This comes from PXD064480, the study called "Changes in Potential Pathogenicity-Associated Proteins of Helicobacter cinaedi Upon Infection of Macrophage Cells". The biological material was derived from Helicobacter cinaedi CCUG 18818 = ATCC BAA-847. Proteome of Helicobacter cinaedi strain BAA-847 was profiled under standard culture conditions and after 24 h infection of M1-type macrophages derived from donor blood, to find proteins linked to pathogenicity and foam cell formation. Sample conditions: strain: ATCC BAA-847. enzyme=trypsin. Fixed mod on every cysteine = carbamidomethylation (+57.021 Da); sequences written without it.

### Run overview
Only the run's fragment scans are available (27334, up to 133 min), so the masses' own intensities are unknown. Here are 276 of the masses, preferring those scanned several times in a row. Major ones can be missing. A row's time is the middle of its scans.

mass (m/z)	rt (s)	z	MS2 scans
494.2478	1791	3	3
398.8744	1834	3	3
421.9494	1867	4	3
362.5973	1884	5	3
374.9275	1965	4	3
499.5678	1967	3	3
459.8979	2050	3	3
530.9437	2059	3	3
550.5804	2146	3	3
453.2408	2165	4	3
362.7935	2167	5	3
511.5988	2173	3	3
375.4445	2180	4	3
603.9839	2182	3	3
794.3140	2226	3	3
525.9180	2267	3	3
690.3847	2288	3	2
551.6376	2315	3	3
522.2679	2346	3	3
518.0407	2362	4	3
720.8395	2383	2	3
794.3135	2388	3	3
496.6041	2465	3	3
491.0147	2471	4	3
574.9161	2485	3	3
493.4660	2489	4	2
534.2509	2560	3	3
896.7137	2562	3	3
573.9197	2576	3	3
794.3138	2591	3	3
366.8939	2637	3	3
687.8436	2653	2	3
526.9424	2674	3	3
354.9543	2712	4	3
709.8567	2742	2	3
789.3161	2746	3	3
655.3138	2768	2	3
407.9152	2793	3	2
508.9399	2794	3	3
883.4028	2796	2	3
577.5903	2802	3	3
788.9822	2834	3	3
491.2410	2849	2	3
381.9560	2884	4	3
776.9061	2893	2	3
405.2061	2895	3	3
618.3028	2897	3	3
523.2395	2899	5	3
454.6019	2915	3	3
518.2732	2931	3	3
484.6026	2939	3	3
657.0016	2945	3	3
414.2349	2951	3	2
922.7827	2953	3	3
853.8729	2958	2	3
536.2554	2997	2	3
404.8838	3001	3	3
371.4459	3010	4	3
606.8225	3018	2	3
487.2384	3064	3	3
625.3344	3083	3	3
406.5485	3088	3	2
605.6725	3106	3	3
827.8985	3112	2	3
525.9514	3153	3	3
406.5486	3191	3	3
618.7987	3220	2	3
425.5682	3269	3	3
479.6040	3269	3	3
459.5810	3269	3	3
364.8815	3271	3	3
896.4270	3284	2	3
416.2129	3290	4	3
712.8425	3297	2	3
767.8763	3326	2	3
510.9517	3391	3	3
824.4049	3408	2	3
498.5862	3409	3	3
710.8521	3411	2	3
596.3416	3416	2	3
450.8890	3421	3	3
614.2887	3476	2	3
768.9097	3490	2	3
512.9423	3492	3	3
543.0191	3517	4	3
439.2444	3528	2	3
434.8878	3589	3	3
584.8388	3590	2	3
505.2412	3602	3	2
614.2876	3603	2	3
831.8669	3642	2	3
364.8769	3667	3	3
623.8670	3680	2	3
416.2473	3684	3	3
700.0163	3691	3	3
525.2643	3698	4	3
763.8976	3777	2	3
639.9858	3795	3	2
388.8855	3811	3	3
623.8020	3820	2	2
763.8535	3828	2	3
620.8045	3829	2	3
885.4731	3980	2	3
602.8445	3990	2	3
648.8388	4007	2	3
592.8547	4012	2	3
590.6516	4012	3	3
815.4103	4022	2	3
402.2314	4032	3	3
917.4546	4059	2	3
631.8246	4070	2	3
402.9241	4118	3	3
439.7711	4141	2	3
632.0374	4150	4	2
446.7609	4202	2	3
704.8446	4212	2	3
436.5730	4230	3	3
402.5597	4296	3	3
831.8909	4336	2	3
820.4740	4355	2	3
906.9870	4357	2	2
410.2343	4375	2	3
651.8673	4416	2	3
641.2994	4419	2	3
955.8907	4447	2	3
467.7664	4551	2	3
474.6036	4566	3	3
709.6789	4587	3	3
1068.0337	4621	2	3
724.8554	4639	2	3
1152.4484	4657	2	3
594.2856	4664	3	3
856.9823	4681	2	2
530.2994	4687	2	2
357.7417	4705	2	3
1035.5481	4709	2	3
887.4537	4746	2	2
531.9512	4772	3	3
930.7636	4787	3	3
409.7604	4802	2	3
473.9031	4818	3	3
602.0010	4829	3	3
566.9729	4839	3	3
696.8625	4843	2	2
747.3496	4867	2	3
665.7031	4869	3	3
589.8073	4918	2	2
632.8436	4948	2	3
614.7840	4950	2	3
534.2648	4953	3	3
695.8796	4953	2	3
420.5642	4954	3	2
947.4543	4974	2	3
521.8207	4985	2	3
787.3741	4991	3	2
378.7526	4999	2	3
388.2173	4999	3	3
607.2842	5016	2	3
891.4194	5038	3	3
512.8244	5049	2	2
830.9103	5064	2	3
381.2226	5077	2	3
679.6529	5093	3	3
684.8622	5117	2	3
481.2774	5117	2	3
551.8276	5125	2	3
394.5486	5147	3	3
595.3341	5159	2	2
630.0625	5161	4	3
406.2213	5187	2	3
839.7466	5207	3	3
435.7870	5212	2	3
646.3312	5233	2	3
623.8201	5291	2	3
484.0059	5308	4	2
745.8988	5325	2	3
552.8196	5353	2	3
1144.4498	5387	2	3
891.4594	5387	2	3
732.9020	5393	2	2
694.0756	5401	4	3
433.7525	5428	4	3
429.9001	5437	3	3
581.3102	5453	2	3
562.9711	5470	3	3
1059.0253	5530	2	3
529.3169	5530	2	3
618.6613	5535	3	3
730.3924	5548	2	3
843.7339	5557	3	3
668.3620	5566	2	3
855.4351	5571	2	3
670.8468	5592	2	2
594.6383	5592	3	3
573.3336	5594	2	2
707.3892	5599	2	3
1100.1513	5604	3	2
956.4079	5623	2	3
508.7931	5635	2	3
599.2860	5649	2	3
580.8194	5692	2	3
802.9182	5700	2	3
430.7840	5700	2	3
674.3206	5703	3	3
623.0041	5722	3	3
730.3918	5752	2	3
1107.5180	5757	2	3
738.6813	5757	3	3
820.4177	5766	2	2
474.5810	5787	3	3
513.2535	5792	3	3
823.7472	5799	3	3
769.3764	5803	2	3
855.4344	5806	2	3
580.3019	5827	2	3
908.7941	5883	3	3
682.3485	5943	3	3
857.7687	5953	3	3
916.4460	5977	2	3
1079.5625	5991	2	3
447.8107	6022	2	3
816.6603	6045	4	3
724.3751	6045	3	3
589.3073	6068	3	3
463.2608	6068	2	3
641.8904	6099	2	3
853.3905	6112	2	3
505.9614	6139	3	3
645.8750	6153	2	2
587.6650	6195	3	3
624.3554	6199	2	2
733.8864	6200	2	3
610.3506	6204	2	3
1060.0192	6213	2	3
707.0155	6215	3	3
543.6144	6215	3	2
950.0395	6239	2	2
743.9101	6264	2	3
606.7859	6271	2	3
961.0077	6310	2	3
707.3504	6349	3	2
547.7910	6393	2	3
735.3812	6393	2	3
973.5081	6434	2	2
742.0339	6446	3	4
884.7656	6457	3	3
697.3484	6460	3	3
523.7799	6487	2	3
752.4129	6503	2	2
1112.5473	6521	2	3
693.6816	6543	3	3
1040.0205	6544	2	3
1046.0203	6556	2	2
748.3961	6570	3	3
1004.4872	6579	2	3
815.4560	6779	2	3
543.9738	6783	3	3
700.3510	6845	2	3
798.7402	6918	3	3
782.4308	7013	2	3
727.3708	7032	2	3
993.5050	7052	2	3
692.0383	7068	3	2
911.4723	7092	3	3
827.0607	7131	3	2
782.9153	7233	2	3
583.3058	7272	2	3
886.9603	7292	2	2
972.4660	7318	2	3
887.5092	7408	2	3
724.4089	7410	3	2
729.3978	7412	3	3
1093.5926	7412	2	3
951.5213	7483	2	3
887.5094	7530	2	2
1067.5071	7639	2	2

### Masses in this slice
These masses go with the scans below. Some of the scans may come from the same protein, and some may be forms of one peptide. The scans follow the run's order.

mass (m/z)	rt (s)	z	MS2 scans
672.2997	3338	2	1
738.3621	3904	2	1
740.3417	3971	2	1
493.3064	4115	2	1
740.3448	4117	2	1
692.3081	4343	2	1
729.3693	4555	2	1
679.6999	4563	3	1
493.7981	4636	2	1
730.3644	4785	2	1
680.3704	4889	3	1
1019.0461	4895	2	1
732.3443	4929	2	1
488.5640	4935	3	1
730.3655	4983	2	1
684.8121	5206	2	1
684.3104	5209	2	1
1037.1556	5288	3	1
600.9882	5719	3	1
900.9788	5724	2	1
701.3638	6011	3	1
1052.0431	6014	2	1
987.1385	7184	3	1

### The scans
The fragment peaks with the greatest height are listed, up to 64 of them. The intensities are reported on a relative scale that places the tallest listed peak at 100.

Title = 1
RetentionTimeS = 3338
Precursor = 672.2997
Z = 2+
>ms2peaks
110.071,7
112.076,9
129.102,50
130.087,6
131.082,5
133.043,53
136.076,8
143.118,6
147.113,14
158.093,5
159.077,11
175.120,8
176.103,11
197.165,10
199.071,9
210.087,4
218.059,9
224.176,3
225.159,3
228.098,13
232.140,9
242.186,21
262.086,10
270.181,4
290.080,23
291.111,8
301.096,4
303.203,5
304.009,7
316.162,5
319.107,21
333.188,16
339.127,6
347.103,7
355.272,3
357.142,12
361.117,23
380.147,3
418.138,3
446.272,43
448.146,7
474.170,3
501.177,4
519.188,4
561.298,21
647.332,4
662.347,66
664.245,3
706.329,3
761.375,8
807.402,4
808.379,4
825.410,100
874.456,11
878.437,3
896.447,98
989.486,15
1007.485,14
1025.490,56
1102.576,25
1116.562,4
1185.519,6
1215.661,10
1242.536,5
Assignments:
131.082  a2
133.043  imm C(cam)
136.076  imm Y
158.093  y1-NH3
159.077  b2
175.120  y1
218.059  internal-GC
232.140  y2
262.086  internal-CE-CO
290.080  internal-CE
291.111  a3
301.096  b3-H2O
316.162  y3-NH3
319.107  b3
333.188  y3
347.103  internal-GCE
361.117  internal-CEA
380.147  internal-YTD
418.138  internal-GCEA
446.272  y4
448.146  b4
501.177  b5-H2O
519.188  b5
561.298  y5
662.347  y6
664.245  b6-H2O
807.402  y7-H2O
808.379  y7-NH3
825.410  y7
878.437  y8-H2O
896.447  y8
1007.485  y9-H2O
1025.490  y9
1185.519  y10
1242.536  y11
Ranked matches: {"TGCEAYTDITGR": "secure"}
From: Flagellin (flaB, A0AAI8MNV5)

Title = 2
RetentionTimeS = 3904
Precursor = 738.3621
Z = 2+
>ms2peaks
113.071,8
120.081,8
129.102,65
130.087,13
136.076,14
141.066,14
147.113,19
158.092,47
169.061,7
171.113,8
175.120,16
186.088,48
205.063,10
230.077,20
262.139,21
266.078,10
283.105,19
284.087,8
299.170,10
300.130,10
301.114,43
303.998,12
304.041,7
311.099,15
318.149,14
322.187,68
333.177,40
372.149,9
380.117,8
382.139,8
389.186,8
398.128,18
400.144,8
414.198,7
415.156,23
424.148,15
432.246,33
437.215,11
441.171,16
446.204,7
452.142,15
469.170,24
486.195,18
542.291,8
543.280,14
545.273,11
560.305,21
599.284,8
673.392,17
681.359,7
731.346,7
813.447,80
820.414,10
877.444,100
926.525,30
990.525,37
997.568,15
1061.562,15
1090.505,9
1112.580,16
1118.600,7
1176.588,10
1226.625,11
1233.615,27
Assignments:
129.102  y1-H2O
130.087  y1-NH3
147.113  y1
158.092  a2
169.061  b2-NH3
171.113  internal-IG
186.088  b2
205.063  internal-GM[+15.9949]
230.077  internal-ND
262.139  y2
283.105  b3-NH3
299.170  internal-QVA
300.130  b3
301.114  internal-AND
318.149  internal-IGM[+15.9949]
333.177  y3
372.149  internal-ANDA
389.186  internal-M[+15.9949]IQ
398.128  b4-NH3
414.198  internal-NDAI
415.156  b4
432.246  y4
446.204  internal-GM[+15.9949]IQ
469.170  b5-NH3
486.195  b5
542.291  y5-H2O
543.280  y5-NH3
560.305  y5
599.284  b6
673.392  y6
813.447  y8-CH4SO
820.414  y7
877.444  y8
926.525  y9-CH4SO
990.525  y9
997.568  y10-CH4SO
1061.562  y10
1176.588  y11
Ranked matches: {"NANDAIGM[+15.9949]IQVADK": "secure"}
From: Flagellin (flaB, A0AAI8MNV5)

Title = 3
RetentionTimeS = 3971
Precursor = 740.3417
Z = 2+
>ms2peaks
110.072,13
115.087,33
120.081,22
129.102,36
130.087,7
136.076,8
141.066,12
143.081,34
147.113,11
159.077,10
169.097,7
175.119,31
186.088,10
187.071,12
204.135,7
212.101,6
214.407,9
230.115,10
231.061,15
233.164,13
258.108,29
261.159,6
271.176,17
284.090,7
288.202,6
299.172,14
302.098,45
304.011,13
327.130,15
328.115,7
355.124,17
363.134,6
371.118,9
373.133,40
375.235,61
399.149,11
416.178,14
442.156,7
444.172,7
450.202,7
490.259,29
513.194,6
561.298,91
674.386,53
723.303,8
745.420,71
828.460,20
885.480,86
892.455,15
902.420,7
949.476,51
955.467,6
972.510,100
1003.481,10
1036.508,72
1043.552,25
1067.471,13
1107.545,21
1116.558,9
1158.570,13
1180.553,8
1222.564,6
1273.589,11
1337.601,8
Assignments:
115.087  a2
141.066  internal-AS-H2O
143.081  b2
159.077  internal-AS
175.119  y1
187.071  internal-AD
230.115  a3
231.061  internal-DD
258.108  b3
271.176  y2-NH3
288.202  y2
302.098  internal-ADD
355.124  b4-H2O
363.134  internal-ASGM[+15.9949]
373.133  b4
375.235  y3
416.178  a5
444.172  b5
490.259  y4
513.194  b6-H2O
561.298  y5
674.386  y6
745.420  y7
828.460  y8-CH4SO
885.480  y9-CH4SO
892.455  y8
949.476  y9
972.510  y10-CH4SO
1036.508  y10
1043.552  y11-CH4SO
1107.545  y11
1158.570  y12-CH4SO
1222.564  y12
1337.601  y13
Ranked matches: {"AADDASGM[+15.9949]AIADSLR": "secure"}
From: Flagellin (flaB, A0AAI8MNV5)

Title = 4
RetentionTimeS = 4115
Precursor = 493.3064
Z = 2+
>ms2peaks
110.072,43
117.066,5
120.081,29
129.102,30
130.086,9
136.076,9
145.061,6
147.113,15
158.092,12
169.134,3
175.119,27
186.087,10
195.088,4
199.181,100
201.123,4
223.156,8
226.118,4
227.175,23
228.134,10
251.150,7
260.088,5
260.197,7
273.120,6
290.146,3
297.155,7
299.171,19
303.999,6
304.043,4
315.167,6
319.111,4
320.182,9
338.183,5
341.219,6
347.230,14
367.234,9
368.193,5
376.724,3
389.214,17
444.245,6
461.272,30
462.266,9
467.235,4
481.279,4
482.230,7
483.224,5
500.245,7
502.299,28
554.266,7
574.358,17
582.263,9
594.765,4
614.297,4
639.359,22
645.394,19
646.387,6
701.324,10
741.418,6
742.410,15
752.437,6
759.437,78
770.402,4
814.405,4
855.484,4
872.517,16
Assignments:
129.102  y1-H2O
130.086  y1-NH3
147.113  y1
158.092  internal-NA-CO
186.087  internal-NA
199.181  a2
201.123  internal-SI
227.175  b2
228.134  internal-LN
260.197  y2
297.155  internal-INS-H2O
299.171  internal-LNA
315.167  internal-INS
341.219  b3
347.230  y3
444.245  y4-NH3
461.272  y4
574.358  y5
645.394  y6
742.410  y7-NH3
759.437  y7
872.517  y8
Ranked matches: {"LLNAINSIK": "secure"}
From: Flagellin (flaB, A0AAI8MNV5)

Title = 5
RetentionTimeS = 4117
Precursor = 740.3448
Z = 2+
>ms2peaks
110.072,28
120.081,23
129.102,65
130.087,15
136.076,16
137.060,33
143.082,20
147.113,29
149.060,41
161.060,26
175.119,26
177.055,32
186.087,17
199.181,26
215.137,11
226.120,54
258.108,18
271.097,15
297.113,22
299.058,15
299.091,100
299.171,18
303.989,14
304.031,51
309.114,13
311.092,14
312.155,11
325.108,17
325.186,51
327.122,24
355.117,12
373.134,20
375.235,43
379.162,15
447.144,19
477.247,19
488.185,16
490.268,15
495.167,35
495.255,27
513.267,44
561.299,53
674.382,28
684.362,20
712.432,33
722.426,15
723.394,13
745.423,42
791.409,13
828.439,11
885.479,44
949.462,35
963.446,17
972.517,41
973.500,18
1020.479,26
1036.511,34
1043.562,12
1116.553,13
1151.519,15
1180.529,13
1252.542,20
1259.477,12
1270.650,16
The same precursor as scan 3, but 2 min later. Shared peaks include scan 3's b4, y1, y3, y4, y5, y6, y7 and y10.
Assignments:
143.082  b2
175.119  y1
258.108  b3
373.134  b4
375.235  y3
490.268  y4
561.299  y5
674.382  y6
745.423  y7
885.479  y9-CH4SO
972.517  y10-CH4SO
1036.511  y10
Ranked matches: {"AADDASGM[+15.9949]AIADSLR": "secure"}
From: Flagellin (flaB, A0AAI8MNV5)

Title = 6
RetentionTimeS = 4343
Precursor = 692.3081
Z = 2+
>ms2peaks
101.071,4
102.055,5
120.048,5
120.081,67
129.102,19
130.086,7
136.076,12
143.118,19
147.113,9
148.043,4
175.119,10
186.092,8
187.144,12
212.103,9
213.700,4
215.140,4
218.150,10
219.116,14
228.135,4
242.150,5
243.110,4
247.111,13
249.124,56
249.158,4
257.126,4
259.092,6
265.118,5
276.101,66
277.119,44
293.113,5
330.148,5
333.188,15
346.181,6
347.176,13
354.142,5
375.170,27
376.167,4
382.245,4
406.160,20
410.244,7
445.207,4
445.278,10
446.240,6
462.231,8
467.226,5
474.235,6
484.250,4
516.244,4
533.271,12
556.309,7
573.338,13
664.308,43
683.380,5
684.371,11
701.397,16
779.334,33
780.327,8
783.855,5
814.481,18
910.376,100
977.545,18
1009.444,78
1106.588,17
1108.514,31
Assignments:
101.071  a2
102.055  imm E
175.119  y1
212.103  b3-CH4SO
219.116  internal-M[+15.9949]V-CO
247.111  internal-M[+15.9949]V
276.101  b3
333.188  y3
346.181  internal-M[+15.9949]VV
347.176  a4
375.170  b4
445.207  y4-NH3
446.240  a5
462.231  y4
474.235  b5
516.244  y5-NH3
533.271  y5
664.308  y6
779.334  y7
910.376  y8
1009.444  y9
1108.514  y10
Ranked matches: {"GAM[+15.9949]VVMDMAESAR": "secure"}
From: Flagellin (flaB, A0AAI8MNV5)
Probably co-isolated: FEEYLQQNIAK, charge 2, m/z 691.85; its peaks: y1 147.113, y2 218.150, b2 277.119, b3 406.160, y4 445.278, y5 573.338, y6 701.397, y7 814.481, y8 977.545, y9 1106.588

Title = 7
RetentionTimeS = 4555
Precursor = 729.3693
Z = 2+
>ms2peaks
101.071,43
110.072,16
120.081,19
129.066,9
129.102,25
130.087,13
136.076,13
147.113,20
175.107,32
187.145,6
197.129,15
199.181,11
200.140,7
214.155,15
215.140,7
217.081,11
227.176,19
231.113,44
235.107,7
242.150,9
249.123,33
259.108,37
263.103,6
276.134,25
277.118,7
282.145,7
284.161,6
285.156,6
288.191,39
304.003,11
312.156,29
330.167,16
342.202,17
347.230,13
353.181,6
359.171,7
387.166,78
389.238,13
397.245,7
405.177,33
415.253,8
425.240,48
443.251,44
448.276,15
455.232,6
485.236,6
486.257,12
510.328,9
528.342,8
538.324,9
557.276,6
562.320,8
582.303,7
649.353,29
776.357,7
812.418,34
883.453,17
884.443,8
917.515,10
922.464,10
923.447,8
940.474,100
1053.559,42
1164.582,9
Assignments:
101.071  imm Q
120.081  imm F
129.066  internal-GA
129.102  y1-H2O
130.087  y1-NH3
136.076  imm Y
147.113  y1
214.155  internal-QI-CO
235.107  internal-AY
242.150  internal-QI
249.123  a2
259.108  b2-H2O
276.134  internal-FQ
277.118  b2
347.230  y3
387.166  b3-H2O
405.177  b3
448.276  y4
557.276  b5-H2O
562.320  y5
582.303  y11-H2O^2
649.353  y6
812.418  y7
883.453  y8
922.464  y9-H2O
923.447  y9-NH3
940.474  y9
1053.559  y10
1164.582  y11-NH3
Ranked matches: {"EFQIGAYSNTTVK": "secure"}
From: Flagellin (flaB, A0AAI8MNV5)

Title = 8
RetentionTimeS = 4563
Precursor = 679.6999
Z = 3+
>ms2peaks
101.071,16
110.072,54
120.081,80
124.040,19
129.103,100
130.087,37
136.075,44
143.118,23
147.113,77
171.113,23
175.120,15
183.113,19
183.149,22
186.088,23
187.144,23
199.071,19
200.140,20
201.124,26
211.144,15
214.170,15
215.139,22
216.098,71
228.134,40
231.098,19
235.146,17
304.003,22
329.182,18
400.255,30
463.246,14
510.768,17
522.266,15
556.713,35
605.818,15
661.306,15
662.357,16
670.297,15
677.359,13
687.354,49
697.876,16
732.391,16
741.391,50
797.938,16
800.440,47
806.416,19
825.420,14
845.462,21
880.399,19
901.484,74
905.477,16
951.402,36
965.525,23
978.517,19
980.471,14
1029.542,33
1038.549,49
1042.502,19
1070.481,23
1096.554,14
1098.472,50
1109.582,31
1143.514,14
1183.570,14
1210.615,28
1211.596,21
Assignments:
101.071  imm Q
110.072  imm H
175.120  y1
200.140  a2
228.134  b2
329.182  b3
510.768  y9-H2O^2
605.818  y11^2
662.357  y12^2
687.354  y6
697.876  y13^2
732.391  y14-H2O^2
741.391  y14^2
797.938  y15^2
800.440  y7
901.484  y8
905.477  y17^2
1038.549  y9
1109.582  y10
1210.615  y11
Ranked matches: {"INTNISALTAHTIGVQNNR": "secure"}
From: Flagellin (flaB, A0AAI8MNV5)

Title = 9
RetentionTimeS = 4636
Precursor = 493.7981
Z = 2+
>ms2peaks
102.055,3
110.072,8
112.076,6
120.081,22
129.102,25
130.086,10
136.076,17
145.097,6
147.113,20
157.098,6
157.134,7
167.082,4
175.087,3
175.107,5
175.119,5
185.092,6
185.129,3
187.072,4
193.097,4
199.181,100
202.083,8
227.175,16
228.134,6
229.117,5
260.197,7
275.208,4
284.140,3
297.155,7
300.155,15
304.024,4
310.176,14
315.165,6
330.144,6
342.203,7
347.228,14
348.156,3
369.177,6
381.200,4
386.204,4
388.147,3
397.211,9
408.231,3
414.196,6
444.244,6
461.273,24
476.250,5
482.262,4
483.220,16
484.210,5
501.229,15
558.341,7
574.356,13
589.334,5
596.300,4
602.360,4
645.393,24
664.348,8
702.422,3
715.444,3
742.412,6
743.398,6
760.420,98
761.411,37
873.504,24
Compared with scan 4, this peptide measures about 0.98 Da heavier. Recurring here: scan 4's b2, y1, y2, y3, y4, y5 and y6. Shifted by that mass: that scan's b3 to 342.203, y7 to 760.420, y8 to 873.504.
Assignments:
129.102  y1-H2O
130.086  y1-NH3
147.113  y1
157.134  internal-AI-CO
185.129  internal-AI
187.072  internal-N[+0.9840]A
199.181  a2
202.083  internal-NS
227.175  b2
228.134  internal-IN
229.117  internal-LN[+0.9840]
260.197  y2
297.155  internal-INS-H2O
300.155  internal-LN[+0.9840]A
315.165  internal-INS
342.203  b3
347.228  y3
386.204  internal-AINS
414.196  internal-N[+0.9840]AIN
444.244  y4-NH3
461.273  y4
574.356  y5
645.393  y6
742.412  y7-H2O
743.398  y7-NH3
760.420  y7
873.504  y8
Ranked matches: {"LLN[+0.9840]AINSIK": "secure"}
From: Flagellin (flaB, A0AAI8MNV5)

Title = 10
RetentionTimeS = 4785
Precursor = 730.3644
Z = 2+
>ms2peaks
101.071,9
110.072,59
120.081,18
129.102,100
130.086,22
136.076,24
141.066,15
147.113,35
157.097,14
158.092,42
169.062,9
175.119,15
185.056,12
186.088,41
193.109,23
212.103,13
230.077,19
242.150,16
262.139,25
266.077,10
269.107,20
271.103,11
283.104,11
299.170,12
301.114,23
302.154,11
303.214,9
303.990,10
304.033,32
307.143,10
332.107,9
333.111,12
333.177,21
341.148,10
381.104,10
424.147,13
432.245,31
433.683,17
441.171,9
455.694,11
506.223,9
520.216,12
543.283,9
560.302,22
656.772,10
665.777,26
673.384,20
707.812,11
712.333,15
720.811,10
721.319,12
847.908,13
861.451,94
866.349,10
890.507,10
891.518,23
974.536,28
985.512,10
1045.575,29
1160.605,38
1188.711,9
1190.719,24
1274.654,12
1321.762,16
Compared with scan 2, this peptide measures about 16.00 Da lighter. Shared peaks include that scan's b2, y1, y2, y3, y4, y5 and y6. Moved by the same mass: scan 2's y8 to 861.451, y9 to 974.536, y10 to 1045.575, y11 to 1160.605.
Assignments:
101.071  imm Q
129.102  y1-H2O
130.086  y1-NH3
147.113  y1
158.092  a2
169.062  b2-NH3
186.088  b2
242.150  internal-AIG
262.139  y2
283.104  b3-NH3
299.170  internal-QVA
301.114  internal-AND
302.154  internal-IGM
333.177  y3
432.245  y4
543.283  y5-NH3
560.302  y5
673.384  y6
861.451  y8
974.536  y9
1045.575  y10
1160.605  y11
1274.654  y12
Ranked matches: {"NANDAIGMIQVADK": "secure"}
From: Flagellin (flaB, A0AAI8MNV5)

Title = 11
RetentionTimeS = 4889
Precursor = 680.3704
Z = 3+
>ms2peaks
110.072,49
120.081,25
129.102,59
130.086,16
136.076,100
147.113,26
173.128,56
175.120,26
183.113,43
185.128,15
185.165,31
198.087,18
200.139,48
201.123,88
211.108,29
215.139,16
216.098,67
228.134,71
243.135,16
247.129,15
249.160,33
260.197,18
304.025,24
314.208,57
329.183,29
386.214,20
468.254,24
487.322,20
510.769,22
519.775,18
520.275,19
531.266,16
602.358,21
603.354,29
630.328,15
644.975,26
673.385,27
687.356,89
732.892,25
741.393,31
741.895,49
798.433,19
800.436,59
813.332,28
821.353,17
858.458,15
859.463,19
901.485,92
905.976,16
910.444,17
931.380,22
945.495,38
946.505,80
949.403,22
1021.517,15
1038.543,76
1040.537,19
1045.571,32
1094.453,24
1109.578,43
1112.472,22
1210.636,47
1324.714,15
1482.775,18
Assignments:
110.072  imm H
175.120  y1
200.139  a2
211.108  b2-NH3
228.134  b2
329.183  b3
510.769  y9-H2O^2
519.775  y9^2
520.275  y9^2+i
531.266  y4
630.328  y5
687.356  y6
732.892  y14-NH3^2
741.393  y14^2
741.895  y14^2+i
800.436  y7
901.485  y8
1021.517  y9-NH3
1038.543  y9
1109.578  y10
1210.636  y11
Ranked matches: {"INTNISALTAHTIGVQNNR picked at isotope +2": "probable"}
From: Flagellin (flaB, A0AAI8MNV5)

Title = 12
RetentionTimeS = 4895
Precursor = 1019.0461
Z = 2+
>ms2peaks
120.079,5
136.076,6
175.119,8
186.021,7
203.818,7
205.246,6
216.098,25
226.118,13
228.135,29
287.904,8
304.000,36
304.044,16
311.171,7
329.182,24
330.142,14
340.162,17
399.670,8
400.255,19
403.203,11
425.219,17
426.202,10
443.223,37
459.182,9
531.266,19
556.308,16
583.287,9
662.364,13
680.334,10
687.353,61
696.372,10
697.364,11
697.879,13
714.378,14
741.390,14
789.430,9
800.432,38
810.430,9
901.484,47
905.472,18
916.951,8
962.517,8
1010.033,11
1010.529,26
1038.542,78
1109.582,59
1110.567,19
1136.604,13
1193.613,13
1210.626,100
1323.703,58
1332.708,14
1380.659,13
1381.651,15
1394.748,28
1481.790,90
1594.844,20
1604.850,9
Same neutral mass as scan 8, in a different charge state, but 6 min later. The peaks in common include scan 8's y8, y9, y10, y11, y12^2, y13^2, y14^2 and y17^2.
Assignments:
175.119  y1
216.098  internal-NT
228.135  b2
311.171  b3-H2O
329.182  b3
330.142  internal-NTN
403.203  y3
425.219  b4-H2O
426.202  b4-NH3
443.223  b4
531.266  y4
556.308  b5
662.364  y12^2
687.353  y6
696.372  b7-H2O
697.879  y13^2
714.378  b7
741.390  y14^2
789.430  y15-NH3^2
800.432  y7
810.430  b8-NH3
901.484  y8
905.472  y17^2
962.517  y18^2
1010.033  p-H2O^2
1010.529  p-NH3^2
1038.542  y9
1109.582  y10
1136.604  b11
1193.613  y11-NH3
1210.626  y11
1323.703  y12
1332.708  b13-H2O
1394.748  y13
1481.790  y14
1594.844  y15
Ranked matches: {"INTNISALTAHTIGVQNNR": "secure"}
From: Flagellin (flaB, A0AAI8MNV5)

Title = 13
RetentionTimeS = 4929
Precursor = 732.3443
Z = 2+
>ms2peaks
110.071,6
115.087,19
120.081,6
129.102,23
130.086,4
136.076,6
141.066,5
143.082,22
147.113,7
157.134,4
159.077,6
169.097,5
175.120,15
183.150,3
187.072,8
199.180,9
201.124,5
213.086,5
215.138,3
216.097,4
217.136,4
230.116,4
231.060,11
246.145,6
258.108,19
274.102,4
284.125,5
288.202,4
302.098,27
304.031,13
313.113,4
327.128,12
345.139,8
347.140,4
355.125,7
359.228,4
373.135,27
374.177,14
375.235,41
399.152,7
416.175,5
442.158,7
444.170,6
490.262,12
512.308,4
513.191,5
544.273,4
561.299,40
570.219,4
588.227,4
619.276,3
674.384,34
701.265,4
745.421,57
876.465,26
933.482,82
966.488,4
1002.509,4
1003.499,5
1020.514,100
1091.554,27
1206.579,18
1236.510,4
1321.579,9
Against scan 3, the neutral mass is about 15.99 Da lighter. The peaks in common include scan 3's b5, y1, y2, y3, y4, y5, y6 and y7. Shifted by that mass: that scan's y8 to 876.465, y9 to 933.482, y10 to 1020.514, y11 to 1091.554, y12 to 1206.579.
Assignments:
115.087  a2
141.066  internal-AS-H2O
143.082  b2
159.077  internal-AS
175.120  y1
187.072  internal-AD
201.124  internal-SL
216.097  internal-ASG
230.116  a3
231.060  internal-DD
258.108  b3
274.102  internal-DAS
288.202  y2
302.098  internal-ADD
345.139  a4
347.140  internal-ASGM
355.125  b4-H2O
373.135  b4
375.235  y3
416.175  a5
444.170  b5
490.262  y4
513.191  b6-H2O
544.273  y5-NH3
561.299  y5
570.219  b7-H2O
588.227  b7
674.384  y6
745.421  y7
876.465  y8
933.482  y9
1002.509  y10-H2O
1020.514  y10
1091.554  y11
1206.579  y12
Ranked matches: {"AADDASGMAIADSLR": "secure"}
From: Flagellin (flaB, A0AAI8MNV5)

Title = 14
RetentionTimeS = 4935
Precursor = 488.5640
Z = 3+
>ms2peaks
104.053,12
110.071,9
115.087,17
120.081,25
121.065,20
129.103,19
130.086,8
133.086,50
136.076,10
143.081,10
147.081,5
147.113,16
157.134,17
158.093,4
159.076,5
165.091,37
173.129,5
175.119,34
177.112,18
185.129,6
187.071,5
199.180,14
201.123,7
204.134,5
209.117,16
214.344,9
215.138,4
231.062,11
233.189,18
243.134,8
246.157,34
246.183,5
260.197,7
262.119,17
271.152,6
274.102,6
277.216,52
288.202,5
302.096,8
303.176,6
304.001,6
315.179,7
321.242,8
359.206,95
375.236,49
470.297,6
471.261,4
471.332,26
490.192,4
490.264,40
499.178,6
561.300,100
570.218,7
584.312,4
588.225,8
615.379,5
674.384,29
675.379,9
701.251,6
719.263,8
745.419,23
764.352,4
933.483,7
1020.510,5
The same neutral mass as scan 13, in a different charge state and at about the same time. Shared peaks include scan 13's y2, y3, y4, y5, y6, y7, y9 and y10.
Assignments:
104.053  imm M
115.087  a2
143.081  b2
158.093  y1-NH3
175.119  y1
274.102  internal-DAS
288.202  y2
302.096  internal-ADD
375.236  y3
490.264  y4
561.300  y5
570.218  b7-H2O
588.225  b7
674.384  y6
701.251  b8-H2O
719.263  b8
745.419  y7
933.483  y9
1020.510  y10
Ranked matches: {"AADDASGMAIADSLR": "secure"}
From: Flagellin (flaB, A0AAI8MNV5)

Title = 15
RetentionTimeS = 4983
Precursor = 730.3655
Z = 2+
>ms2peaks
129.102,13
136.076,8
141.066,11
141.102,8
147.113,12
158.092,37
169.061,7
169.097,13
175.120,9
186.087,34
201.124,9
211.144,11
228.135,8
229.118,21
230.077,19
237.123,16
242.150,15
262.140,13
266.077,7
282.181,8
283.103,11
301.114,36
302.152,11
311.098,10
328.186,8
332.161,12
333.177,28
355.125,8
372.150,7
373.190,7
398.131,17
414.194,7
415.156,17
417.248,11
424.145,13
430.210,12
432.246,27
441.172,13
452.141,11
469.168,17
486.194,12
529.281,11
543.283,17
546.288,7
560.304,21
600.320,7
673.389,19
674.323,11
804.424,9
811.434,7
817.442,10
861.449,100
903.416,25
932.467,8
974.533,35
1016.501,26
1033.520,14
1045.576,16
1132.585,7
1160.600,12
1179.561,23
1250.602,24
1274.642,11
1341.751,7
The same precursor as scan 10, but 3 min later. The peaks in common include scan 10's y4, y5, y6, y8, y9, y10, y11 and y12.
Assignments:
129.102  y1-H2O
147.113  y1
158.092  a2
169.061  b2-NH3
186.087  b2
228.135  internal-QV
230.077  internal-ND
242.150  internal-IQ
262.140  y2
283.103  b3-NH3
301.114  internal-AND
302.152  internal-IGM
333.177  y3
372.150  internal-ANDA
373.190  internal-MIQ
398.131  b4-NH3
415.156  b4
430.210  internal-GMIQ
432.246  y4
469.168  b5-NH3
486.194  b5
560.304  y5
673.389  y6
804.424  y7
861.449  y8
974.533  y9
1045.576  y10
1160.600  y11
1274.642  y12
Ranked matches: {"NANDAIGMIQVADK": "secure"}
From: Flagellin (flaB, A0AAI8MNV5)

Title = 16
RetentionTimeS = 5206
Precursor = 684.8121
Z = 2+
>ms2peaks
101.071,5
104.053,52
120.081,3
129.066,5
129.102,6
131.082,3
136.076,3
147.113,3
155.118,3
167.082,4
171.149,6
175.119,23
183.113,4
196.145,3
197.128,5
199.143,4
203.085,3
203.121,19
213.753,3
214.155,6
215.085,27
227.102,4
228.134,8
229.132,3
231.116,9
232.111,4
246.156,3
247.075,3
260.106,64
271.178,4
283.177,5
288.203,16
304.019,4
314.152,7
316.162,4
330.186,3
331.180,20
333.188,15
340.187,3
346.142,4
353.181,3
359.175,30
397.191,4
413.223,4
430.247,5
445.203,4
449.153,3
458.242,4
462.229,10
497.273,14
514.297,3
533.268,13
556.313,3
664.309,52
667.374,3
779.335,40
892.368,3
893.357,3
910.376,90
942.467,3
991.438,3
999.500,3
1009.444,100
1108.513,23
Assignments:
101.071  a2
104.053  imm M
129.066  b2
171.149  internal-VV-CO
175.119  y1
199.143  internal-VV
203.085  internal-AM
203.121  internal-MV-CO
229.132  y2-NH3
231.116  internal-MV
232.111  a3
246.156  y2
247.075  internal-MD
260.106  b3
316.162  y3-NH3
330.186  internal-MVV
331.180  a4
333.188  y3
346.142  internal-VMD
359.175  b4
430.247  a5
445.203  y4-NH3
449.153  internal-MDMA
458.242  b5
462.229  y4
533.268  y5
664.309  y6
779.335  y7
892.368  y8-H2O
893.357  y8-NH3
910.376  y8
991.438  y9-H2O
1009.444  y9
1108.513  y10
Ranked matches: {"GAMVVMDMAESAR picked at isotope +1": "secure"}
From: Flagellin (flaB, A0AAI8MNV5)

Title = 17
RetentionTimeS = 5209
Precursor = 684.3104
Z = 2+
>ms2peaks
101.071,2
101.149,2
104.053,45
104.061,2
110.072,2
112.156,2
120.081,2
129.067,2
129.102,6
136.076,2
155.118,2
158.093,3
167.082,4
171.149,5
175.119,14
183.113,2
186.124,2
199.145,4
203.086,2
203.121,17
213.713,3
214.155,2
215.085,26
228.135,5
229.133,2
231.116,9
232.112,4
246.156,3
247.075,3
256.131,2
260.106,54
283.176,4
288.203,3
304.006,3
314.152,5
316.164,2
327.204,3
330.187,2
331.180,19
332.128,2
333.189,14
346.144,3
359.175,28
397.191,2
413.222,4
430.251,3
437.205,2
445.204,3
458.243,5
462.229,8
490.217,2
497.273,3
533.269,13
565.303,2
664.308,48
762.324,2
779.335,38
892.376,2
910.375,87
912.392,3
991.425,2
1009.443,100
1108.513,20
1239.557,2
Compared with scan 6, the neutral mass is about 16.00 Da lighter. The peaks in common include that scan's y3, y4, y5, y6, y7, y8, y9 and y10. Shifted by that mass: that scan's b3 to 260.106, b4 to 359.175, b5 to 458.243.
Assignments:
101.071  a2
104.053  imm M
129.067  b2
158.093  y1-NH3
171.149  internal-VV-CO
175.119  y1
199.145  internal-VV
203.086  internal-AM
203.121  internal-MV-CO
231.116  internal-MV
232.112  a3
246.156  y2
247.075  internal-MD
260.106  b3
316.164  y3-NH3
330.187  internal-MVV
331.180  a4
332.128  internal-MAE
333.189  y3
346.144  internal-VMD
359.175  b4
430.251  a5
445.204  y4-NH3
458.243  b5
462.229  y4
533.269  y5
664.308  y6
779.335  y7
910.375  y8
991.425  y9-H2O
1009.443  y9
1108.513  y10
1239.557  y11
Ranked matches: {"GAMVVMDMAESAR": "secure"}
From: Flagellin (flaB, A0AAI8MNV5)

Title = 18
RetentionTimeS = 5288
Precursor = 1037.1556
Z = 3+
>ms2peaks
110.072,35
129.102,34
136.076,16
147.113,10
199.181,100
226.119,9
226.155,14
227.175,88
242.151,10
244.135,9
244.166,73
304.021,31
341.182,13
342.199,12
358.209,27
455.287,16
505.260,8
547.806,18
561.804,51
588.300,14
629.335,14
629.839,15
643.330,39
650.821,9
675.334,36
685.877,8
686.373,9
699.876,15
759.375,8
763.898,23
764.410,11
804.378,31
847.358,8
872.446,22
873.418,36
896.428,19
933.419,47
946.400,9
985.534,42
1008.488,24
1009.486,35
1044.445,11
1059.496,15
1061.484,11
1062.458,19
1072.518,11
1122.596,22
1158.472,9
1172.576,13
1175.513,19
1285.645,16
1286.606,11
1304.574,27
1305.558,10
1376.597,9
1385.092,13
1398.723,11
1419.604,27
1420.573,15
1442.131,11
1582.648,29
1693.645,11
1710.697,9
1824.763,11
Assignments: -
Ranked matches: unknown

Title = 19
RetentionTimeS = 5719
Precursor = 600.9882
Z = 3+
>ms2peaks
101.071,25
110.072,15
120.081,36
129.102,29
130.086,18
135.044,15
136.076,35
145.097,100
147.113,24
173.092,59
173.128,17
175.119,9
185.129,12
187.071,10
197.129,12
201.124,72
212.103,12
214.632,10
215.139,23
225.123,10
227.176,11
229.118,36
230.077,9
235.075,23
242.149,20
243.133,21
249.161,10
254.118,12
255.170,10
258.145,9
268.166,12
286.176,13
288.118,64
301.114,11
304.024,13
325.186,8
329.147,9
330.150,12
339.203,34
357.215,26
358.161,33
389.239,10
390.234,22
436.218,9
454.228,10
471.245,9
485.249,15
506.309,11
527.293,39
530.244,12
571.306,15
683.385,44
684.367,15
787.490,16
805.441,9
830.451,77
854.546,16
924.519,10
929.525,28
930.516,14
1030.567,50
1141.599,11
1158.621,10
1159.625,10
Assignments:
101.071  imm Q
110.072  imm H
120.081  imm F
129.102  y1-H2O
130.086  y1-NH3
145.097  a2
147.113  y1
173.092  b2
173.128  internal-TV-CO
187.071  internal-AD
201.124  internal-TV
215.139  internal-IE-CO
225.123  internal-IE-H2O
229.118  internal-DI
242.149  internal-LQ
243.133  internal-IE
288.118  b3
358.161  internal-DIE
390.234  y4
471.245  internal-DIEL
527.293  y5
530.244  b5
571.306  y11-NH3^2
683.385  y7
830.451  y8
929.525  y9
1030.567  y10
1141.599  y11-NH3
1158.621  y11
1159.625  y11+i
Ranked matches: {"TADIELQTVFGVHGSVK": "secure"}
From: LUD domain-containing protein (HCBAA847_0304, A0AAI8MKY9)

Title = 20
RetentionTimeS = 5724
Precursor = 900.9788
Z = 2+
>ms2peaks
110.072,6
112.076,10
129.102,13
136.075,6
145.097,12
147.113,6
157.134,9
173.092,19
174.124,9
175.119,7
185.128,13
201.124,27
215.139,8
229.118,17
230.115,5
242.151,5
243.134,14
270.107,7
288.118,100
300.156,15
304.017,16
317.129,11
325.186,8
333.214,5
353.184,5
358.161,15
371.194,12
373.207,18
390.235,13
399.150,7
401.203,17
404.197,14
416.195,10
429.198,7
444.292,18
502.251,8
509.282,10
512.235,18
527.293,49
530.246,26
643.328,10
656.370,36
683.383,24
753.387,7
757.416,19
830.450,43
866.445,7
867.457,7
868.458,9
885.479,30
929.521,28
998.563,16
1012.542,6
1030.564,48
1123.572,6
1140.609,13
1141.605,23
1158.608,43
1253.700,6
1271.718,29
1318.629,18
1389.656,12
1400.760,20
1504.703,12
Same neutral mass as scan 19, at another charge and at about the same time. The peaks in common include that scan's b5, y1, y4, y5, y7, y8, y9 and y10.
Assignments:
110.072  imm H
129.102  y1-H2O
145.097  a2
147.113  y1
173.092  b2
201.124  internal-TV
215.139  internal-IE-CO
229.118  internal-DI
230.115  internal-QT
242.151  internal-LQ
243.134  internal-IE
270.107  b3-H2O
288.118  b3
300.156  internal-ADI
333.214  y3
353.184  internal-ELQ-H2O
358.161  internal-DIE
371.194  internal-ELQ
373.207  y4-NH3
390.235  y4
401.203  b4
429.198  internal-ADIE
502.251  a5
509.282  y5-H2O
512.235  b5-H2O
527.293  y5
530.246  b5
643.328  b6
683.383  y7
757.416  y14^2
830.450  y8
929.521  y9
1030.564  y10
1140.609  y11-H2O
1141.605  y11-NH3
1253.700  y12-H2O
1271.718  y12
1400.760  y13
Ranked matches: {"TADIELQTVFGVHGSVK": "secure"}
From: LUD domain-containing protein (HCBAA847_0304, A0AAI8MKY9)

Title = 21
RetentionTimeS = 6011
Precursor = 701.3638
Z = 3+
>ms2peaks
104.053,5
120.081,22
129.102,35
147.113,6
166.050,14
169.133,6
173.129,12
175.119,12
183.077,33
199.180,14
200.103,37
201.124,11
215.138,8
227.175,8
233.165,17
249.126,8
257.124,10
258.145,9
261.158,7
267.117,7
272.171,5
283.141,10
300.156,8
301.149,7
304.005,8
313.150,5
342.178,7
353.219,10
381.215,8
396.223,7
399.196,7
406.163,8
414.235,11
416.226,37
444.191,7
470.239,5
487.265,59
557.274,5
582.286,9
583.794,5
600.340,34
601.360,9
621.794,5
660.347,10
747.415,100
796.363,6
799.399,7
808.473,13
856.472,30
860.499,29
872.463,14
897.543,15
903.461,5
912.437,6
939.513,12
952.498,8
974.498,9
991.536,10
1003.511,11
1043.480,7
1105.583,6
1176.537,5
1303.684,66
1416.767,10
Assignments:
104.053  imm M
120.081  imm F
175.119  y1
183.077  b2-NH3
200.103  b2
233.165  internal-IF-CO
257.124  b3
261.158  internal-IF
301.149  internal-N[+0.9840]GK
313.150  internal-PTN
342.178  y3-NH3
399.196  y4-NH3
414.235  internal-N[+0.9840]GKL
416.226  y4
444.191  internal-PTNM
470.239  y5-NH3
487.265  y5
557.274  internal-PTNMI
621.794  b12^2
747.415  y7
799.399  b8
860.499  y8
991.536  y9
1105.583  y10
1303.684  y12
1416.767  y13
Ranked matches: {"AQGEN[+0.9840]GKLPTNMIFIAGPSR": "probable"}
From: LUD domain-containing protein (HCBAA847_0304, A0AAI8MKY9)

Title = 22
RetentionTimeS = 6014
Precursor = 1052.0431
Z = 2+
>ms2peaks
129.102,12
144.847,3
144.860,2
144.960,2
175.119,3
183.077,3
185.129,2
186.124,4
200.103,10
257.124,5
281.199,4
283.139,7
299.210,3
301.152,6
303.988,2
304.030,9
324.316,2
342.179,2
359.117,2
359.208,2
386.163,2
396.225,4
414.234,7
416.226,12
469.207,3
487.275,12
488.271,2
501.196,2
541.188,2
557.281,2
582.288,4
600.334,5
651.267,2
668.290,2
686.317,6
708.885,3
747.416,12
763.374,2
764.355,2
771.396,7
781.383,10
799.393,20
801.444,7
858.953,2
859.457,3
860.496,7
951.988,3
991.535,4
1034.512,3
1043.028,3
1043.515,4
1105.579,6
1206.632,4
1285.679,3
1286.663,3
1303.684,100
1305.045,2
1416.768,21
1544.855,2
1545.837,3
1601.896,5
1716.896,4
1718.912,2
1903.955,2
Assignments:
175.119  y1
183.077  b2-NH3
185.129  internal-IA
186.124  internal-GK
200.103  b2
257.124  b3
299.210  internal-GKL
301.152  internal-N[+0.9840]GK
342.179  y3-NH3
359.117  internal-GEN[+0.9840]G
359.208  y3
386.163  b4
414.234  internal-N[+0.9840]GKL
416.226  y4
501.196  b5
541.188  b6-NH3
668.290  b7-H2O
686.317  b7
708.885  y13^2
747.416  y7
771.396  a8
781.383  b8-H2O
799.393  b8
801.444  y15^2
858.953  y16^2
859.457  y16^2+i
860.496  y8
951.988  y18^2
991.535  y9
1043.028  p-NH3^2
1105.579  y10
1206.632  y11
1285.679  y12-H2O
1286.663  y12-NH3
1303.684  y12
1416.768  y13
1544.855  y14
1601.896  y15
1716.896  y16
Ranked matches: {"AQGEN[+0.9840]GKLPTNMIFIAGPSR picked at isotope +1": "probable"}
From: LUD domain-containing protein (HCBAA847_0304, A0AAI8MKY9)

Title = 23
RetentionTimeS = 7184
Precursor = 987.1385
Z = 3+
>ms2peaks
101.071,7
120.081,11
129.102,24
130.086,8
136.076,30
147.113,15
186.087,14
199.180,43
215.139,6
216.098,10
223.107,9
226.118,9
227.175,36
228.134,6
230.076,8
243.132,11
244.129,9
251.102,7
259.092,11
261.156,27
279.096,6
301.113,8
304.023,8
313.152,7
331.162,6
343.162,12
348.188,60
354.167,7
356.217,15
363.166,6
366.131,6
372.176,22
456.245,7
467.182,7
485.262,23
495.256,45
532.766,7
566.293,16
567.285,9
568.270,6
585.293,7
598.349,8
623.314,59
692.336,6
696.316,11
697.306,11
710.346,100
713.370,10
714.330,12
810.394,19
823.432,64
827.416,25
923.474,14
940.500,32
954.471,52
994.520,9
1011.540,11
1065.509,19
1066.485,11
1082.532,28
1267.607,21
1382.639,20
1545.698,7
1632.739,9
Assignments:
101.071  imm Q
120.081  imm F
129.102  y1-H2O
130.086  y1-NH3
136.076  imm Y
147.113  y1
186.087  internal-AN
199.180  a2
215.139  internal-LE-CO
216.098  internal-NT
223.107  internal-SY-CO
227.175  b2
228.134  internal-NI
230.076  internal-DN
243.132  internal-LE
244.129  y2-NH3
251.102  internal-SY
259.092  internal-EE
261.156  y2
279.096  internal-YN[+0.9840]
301.113  internal-N[+0.9840]GQ
331.162  y3-NH3
343.162  internal-LDN
348.188  y3
354.167  internal-LEE-H2O
356.217  b3
363.166  internal-SGAF
366.131  internal-SYN[+0.9840]
372.176  internal-LEE
456.245  internal-LDNI
485.262  b4
495.256  y4
532.766  y10-H2O^2
566.293  y5
598.349  b5
623.314  y6
692.336  y7-H2O
710.346  y7
713.370  b6
810.394  b7-NH3
823.432  y8
827.416  b7
923.474  b8-NH3
940.500  b8
954.471  y9
1011.540  b9
1065.509  y10-NH3
1082.532  y10
1267.607  y12
1382.639  y13
1545.698  y14
1632.739  y15
Ranked matches: {"LLEELDNIANTTSYN[+0.9840]GQQMLSGAFSNK": "probable"}
From: Flagellin (flaB, A0AAI8MNV5)

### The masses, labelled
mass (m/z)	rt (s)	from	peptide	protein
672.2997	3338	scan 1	TGCEAYTDITGR	flaB
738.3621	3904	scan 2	NANDAIGM[+15.9949]IQVADK	flaB
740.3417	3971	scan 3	AADDASGM[+15.9949]AIADSLR	flaB
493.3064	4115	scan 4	LLNAINSIK	flaB
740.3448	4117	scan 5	AADDASGM[+15.9949]AIADSLR	flaB
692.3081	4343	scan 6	GAM[+15.9949]VVMDMAESAR	flaB
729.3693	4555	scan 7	EFQIGAYSNTTVK	flaB
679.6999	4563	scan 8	INTNISALTAHTIGVQNNR	flaB
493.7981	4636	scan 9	LLN[+0.9840]AINSIK	flaB
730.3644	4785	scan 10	NANDAIGMIQVADK	flaB
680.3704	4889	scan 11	INTNISALTAHTIGVQNNR picked at isotope +2	flaB
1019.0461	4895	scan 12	INTNISALTAHTIGVQNNR	flaB
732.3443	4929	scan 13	AADDASGMAIADSLR	flaB
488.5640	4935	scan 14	AADDASGMAIADSLR	flaB
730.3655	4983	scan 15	NANDAIGMIQVADK	flaB
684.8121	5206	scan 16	GAMVVMDMAESAR picked at isotope +1	flaB
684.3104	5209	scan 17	GAMVVMDMAESAR	flaB
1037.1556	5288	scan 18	not assigned	-
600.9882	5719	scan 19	TADIELQTVFGVHGSVK	LUD domain-containing protein (A0AAI8MKY9)
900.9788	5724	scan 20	TADIELQTVFGVHGSVK	LUD domain-containing protein (A0AAI8MKY9)
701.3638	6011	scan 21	AQGEN[+0.9840]GKLPTNMIFIAGPSR	LUD domain-containing protein (A0AAI8MKY9)
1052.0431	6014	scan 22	AQGEN[+0.9840]GKLPTNMIFIAGPSR picked at isotope +1	LUD domain-containing protein (A0AAI8MKY9)
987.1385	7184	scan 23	LLEELDNIANTTSYN[+0.9840]GQQMLSGAFSNK	flaB

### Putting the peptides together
- Scans 1, 2, 3, 4, 5, 6, 7, 8, 9, 10, 11, 12, 13, 14, 15, 16, 17 and 23: 8 peptides of Flagellin (flaB, A0AAI8MNV5). These scans cover residues 5-23, 41-55, 67-80, 119-158, 284-292, 295-306 and 423-435 of its 514 residues.
- Scans 19, 20, 21 and 22: 2 peptides of LUD domain-containing protein (HCBAA847_0304, A0AAI8MKY9). These scans cover residues 175-211 of its 217 residues.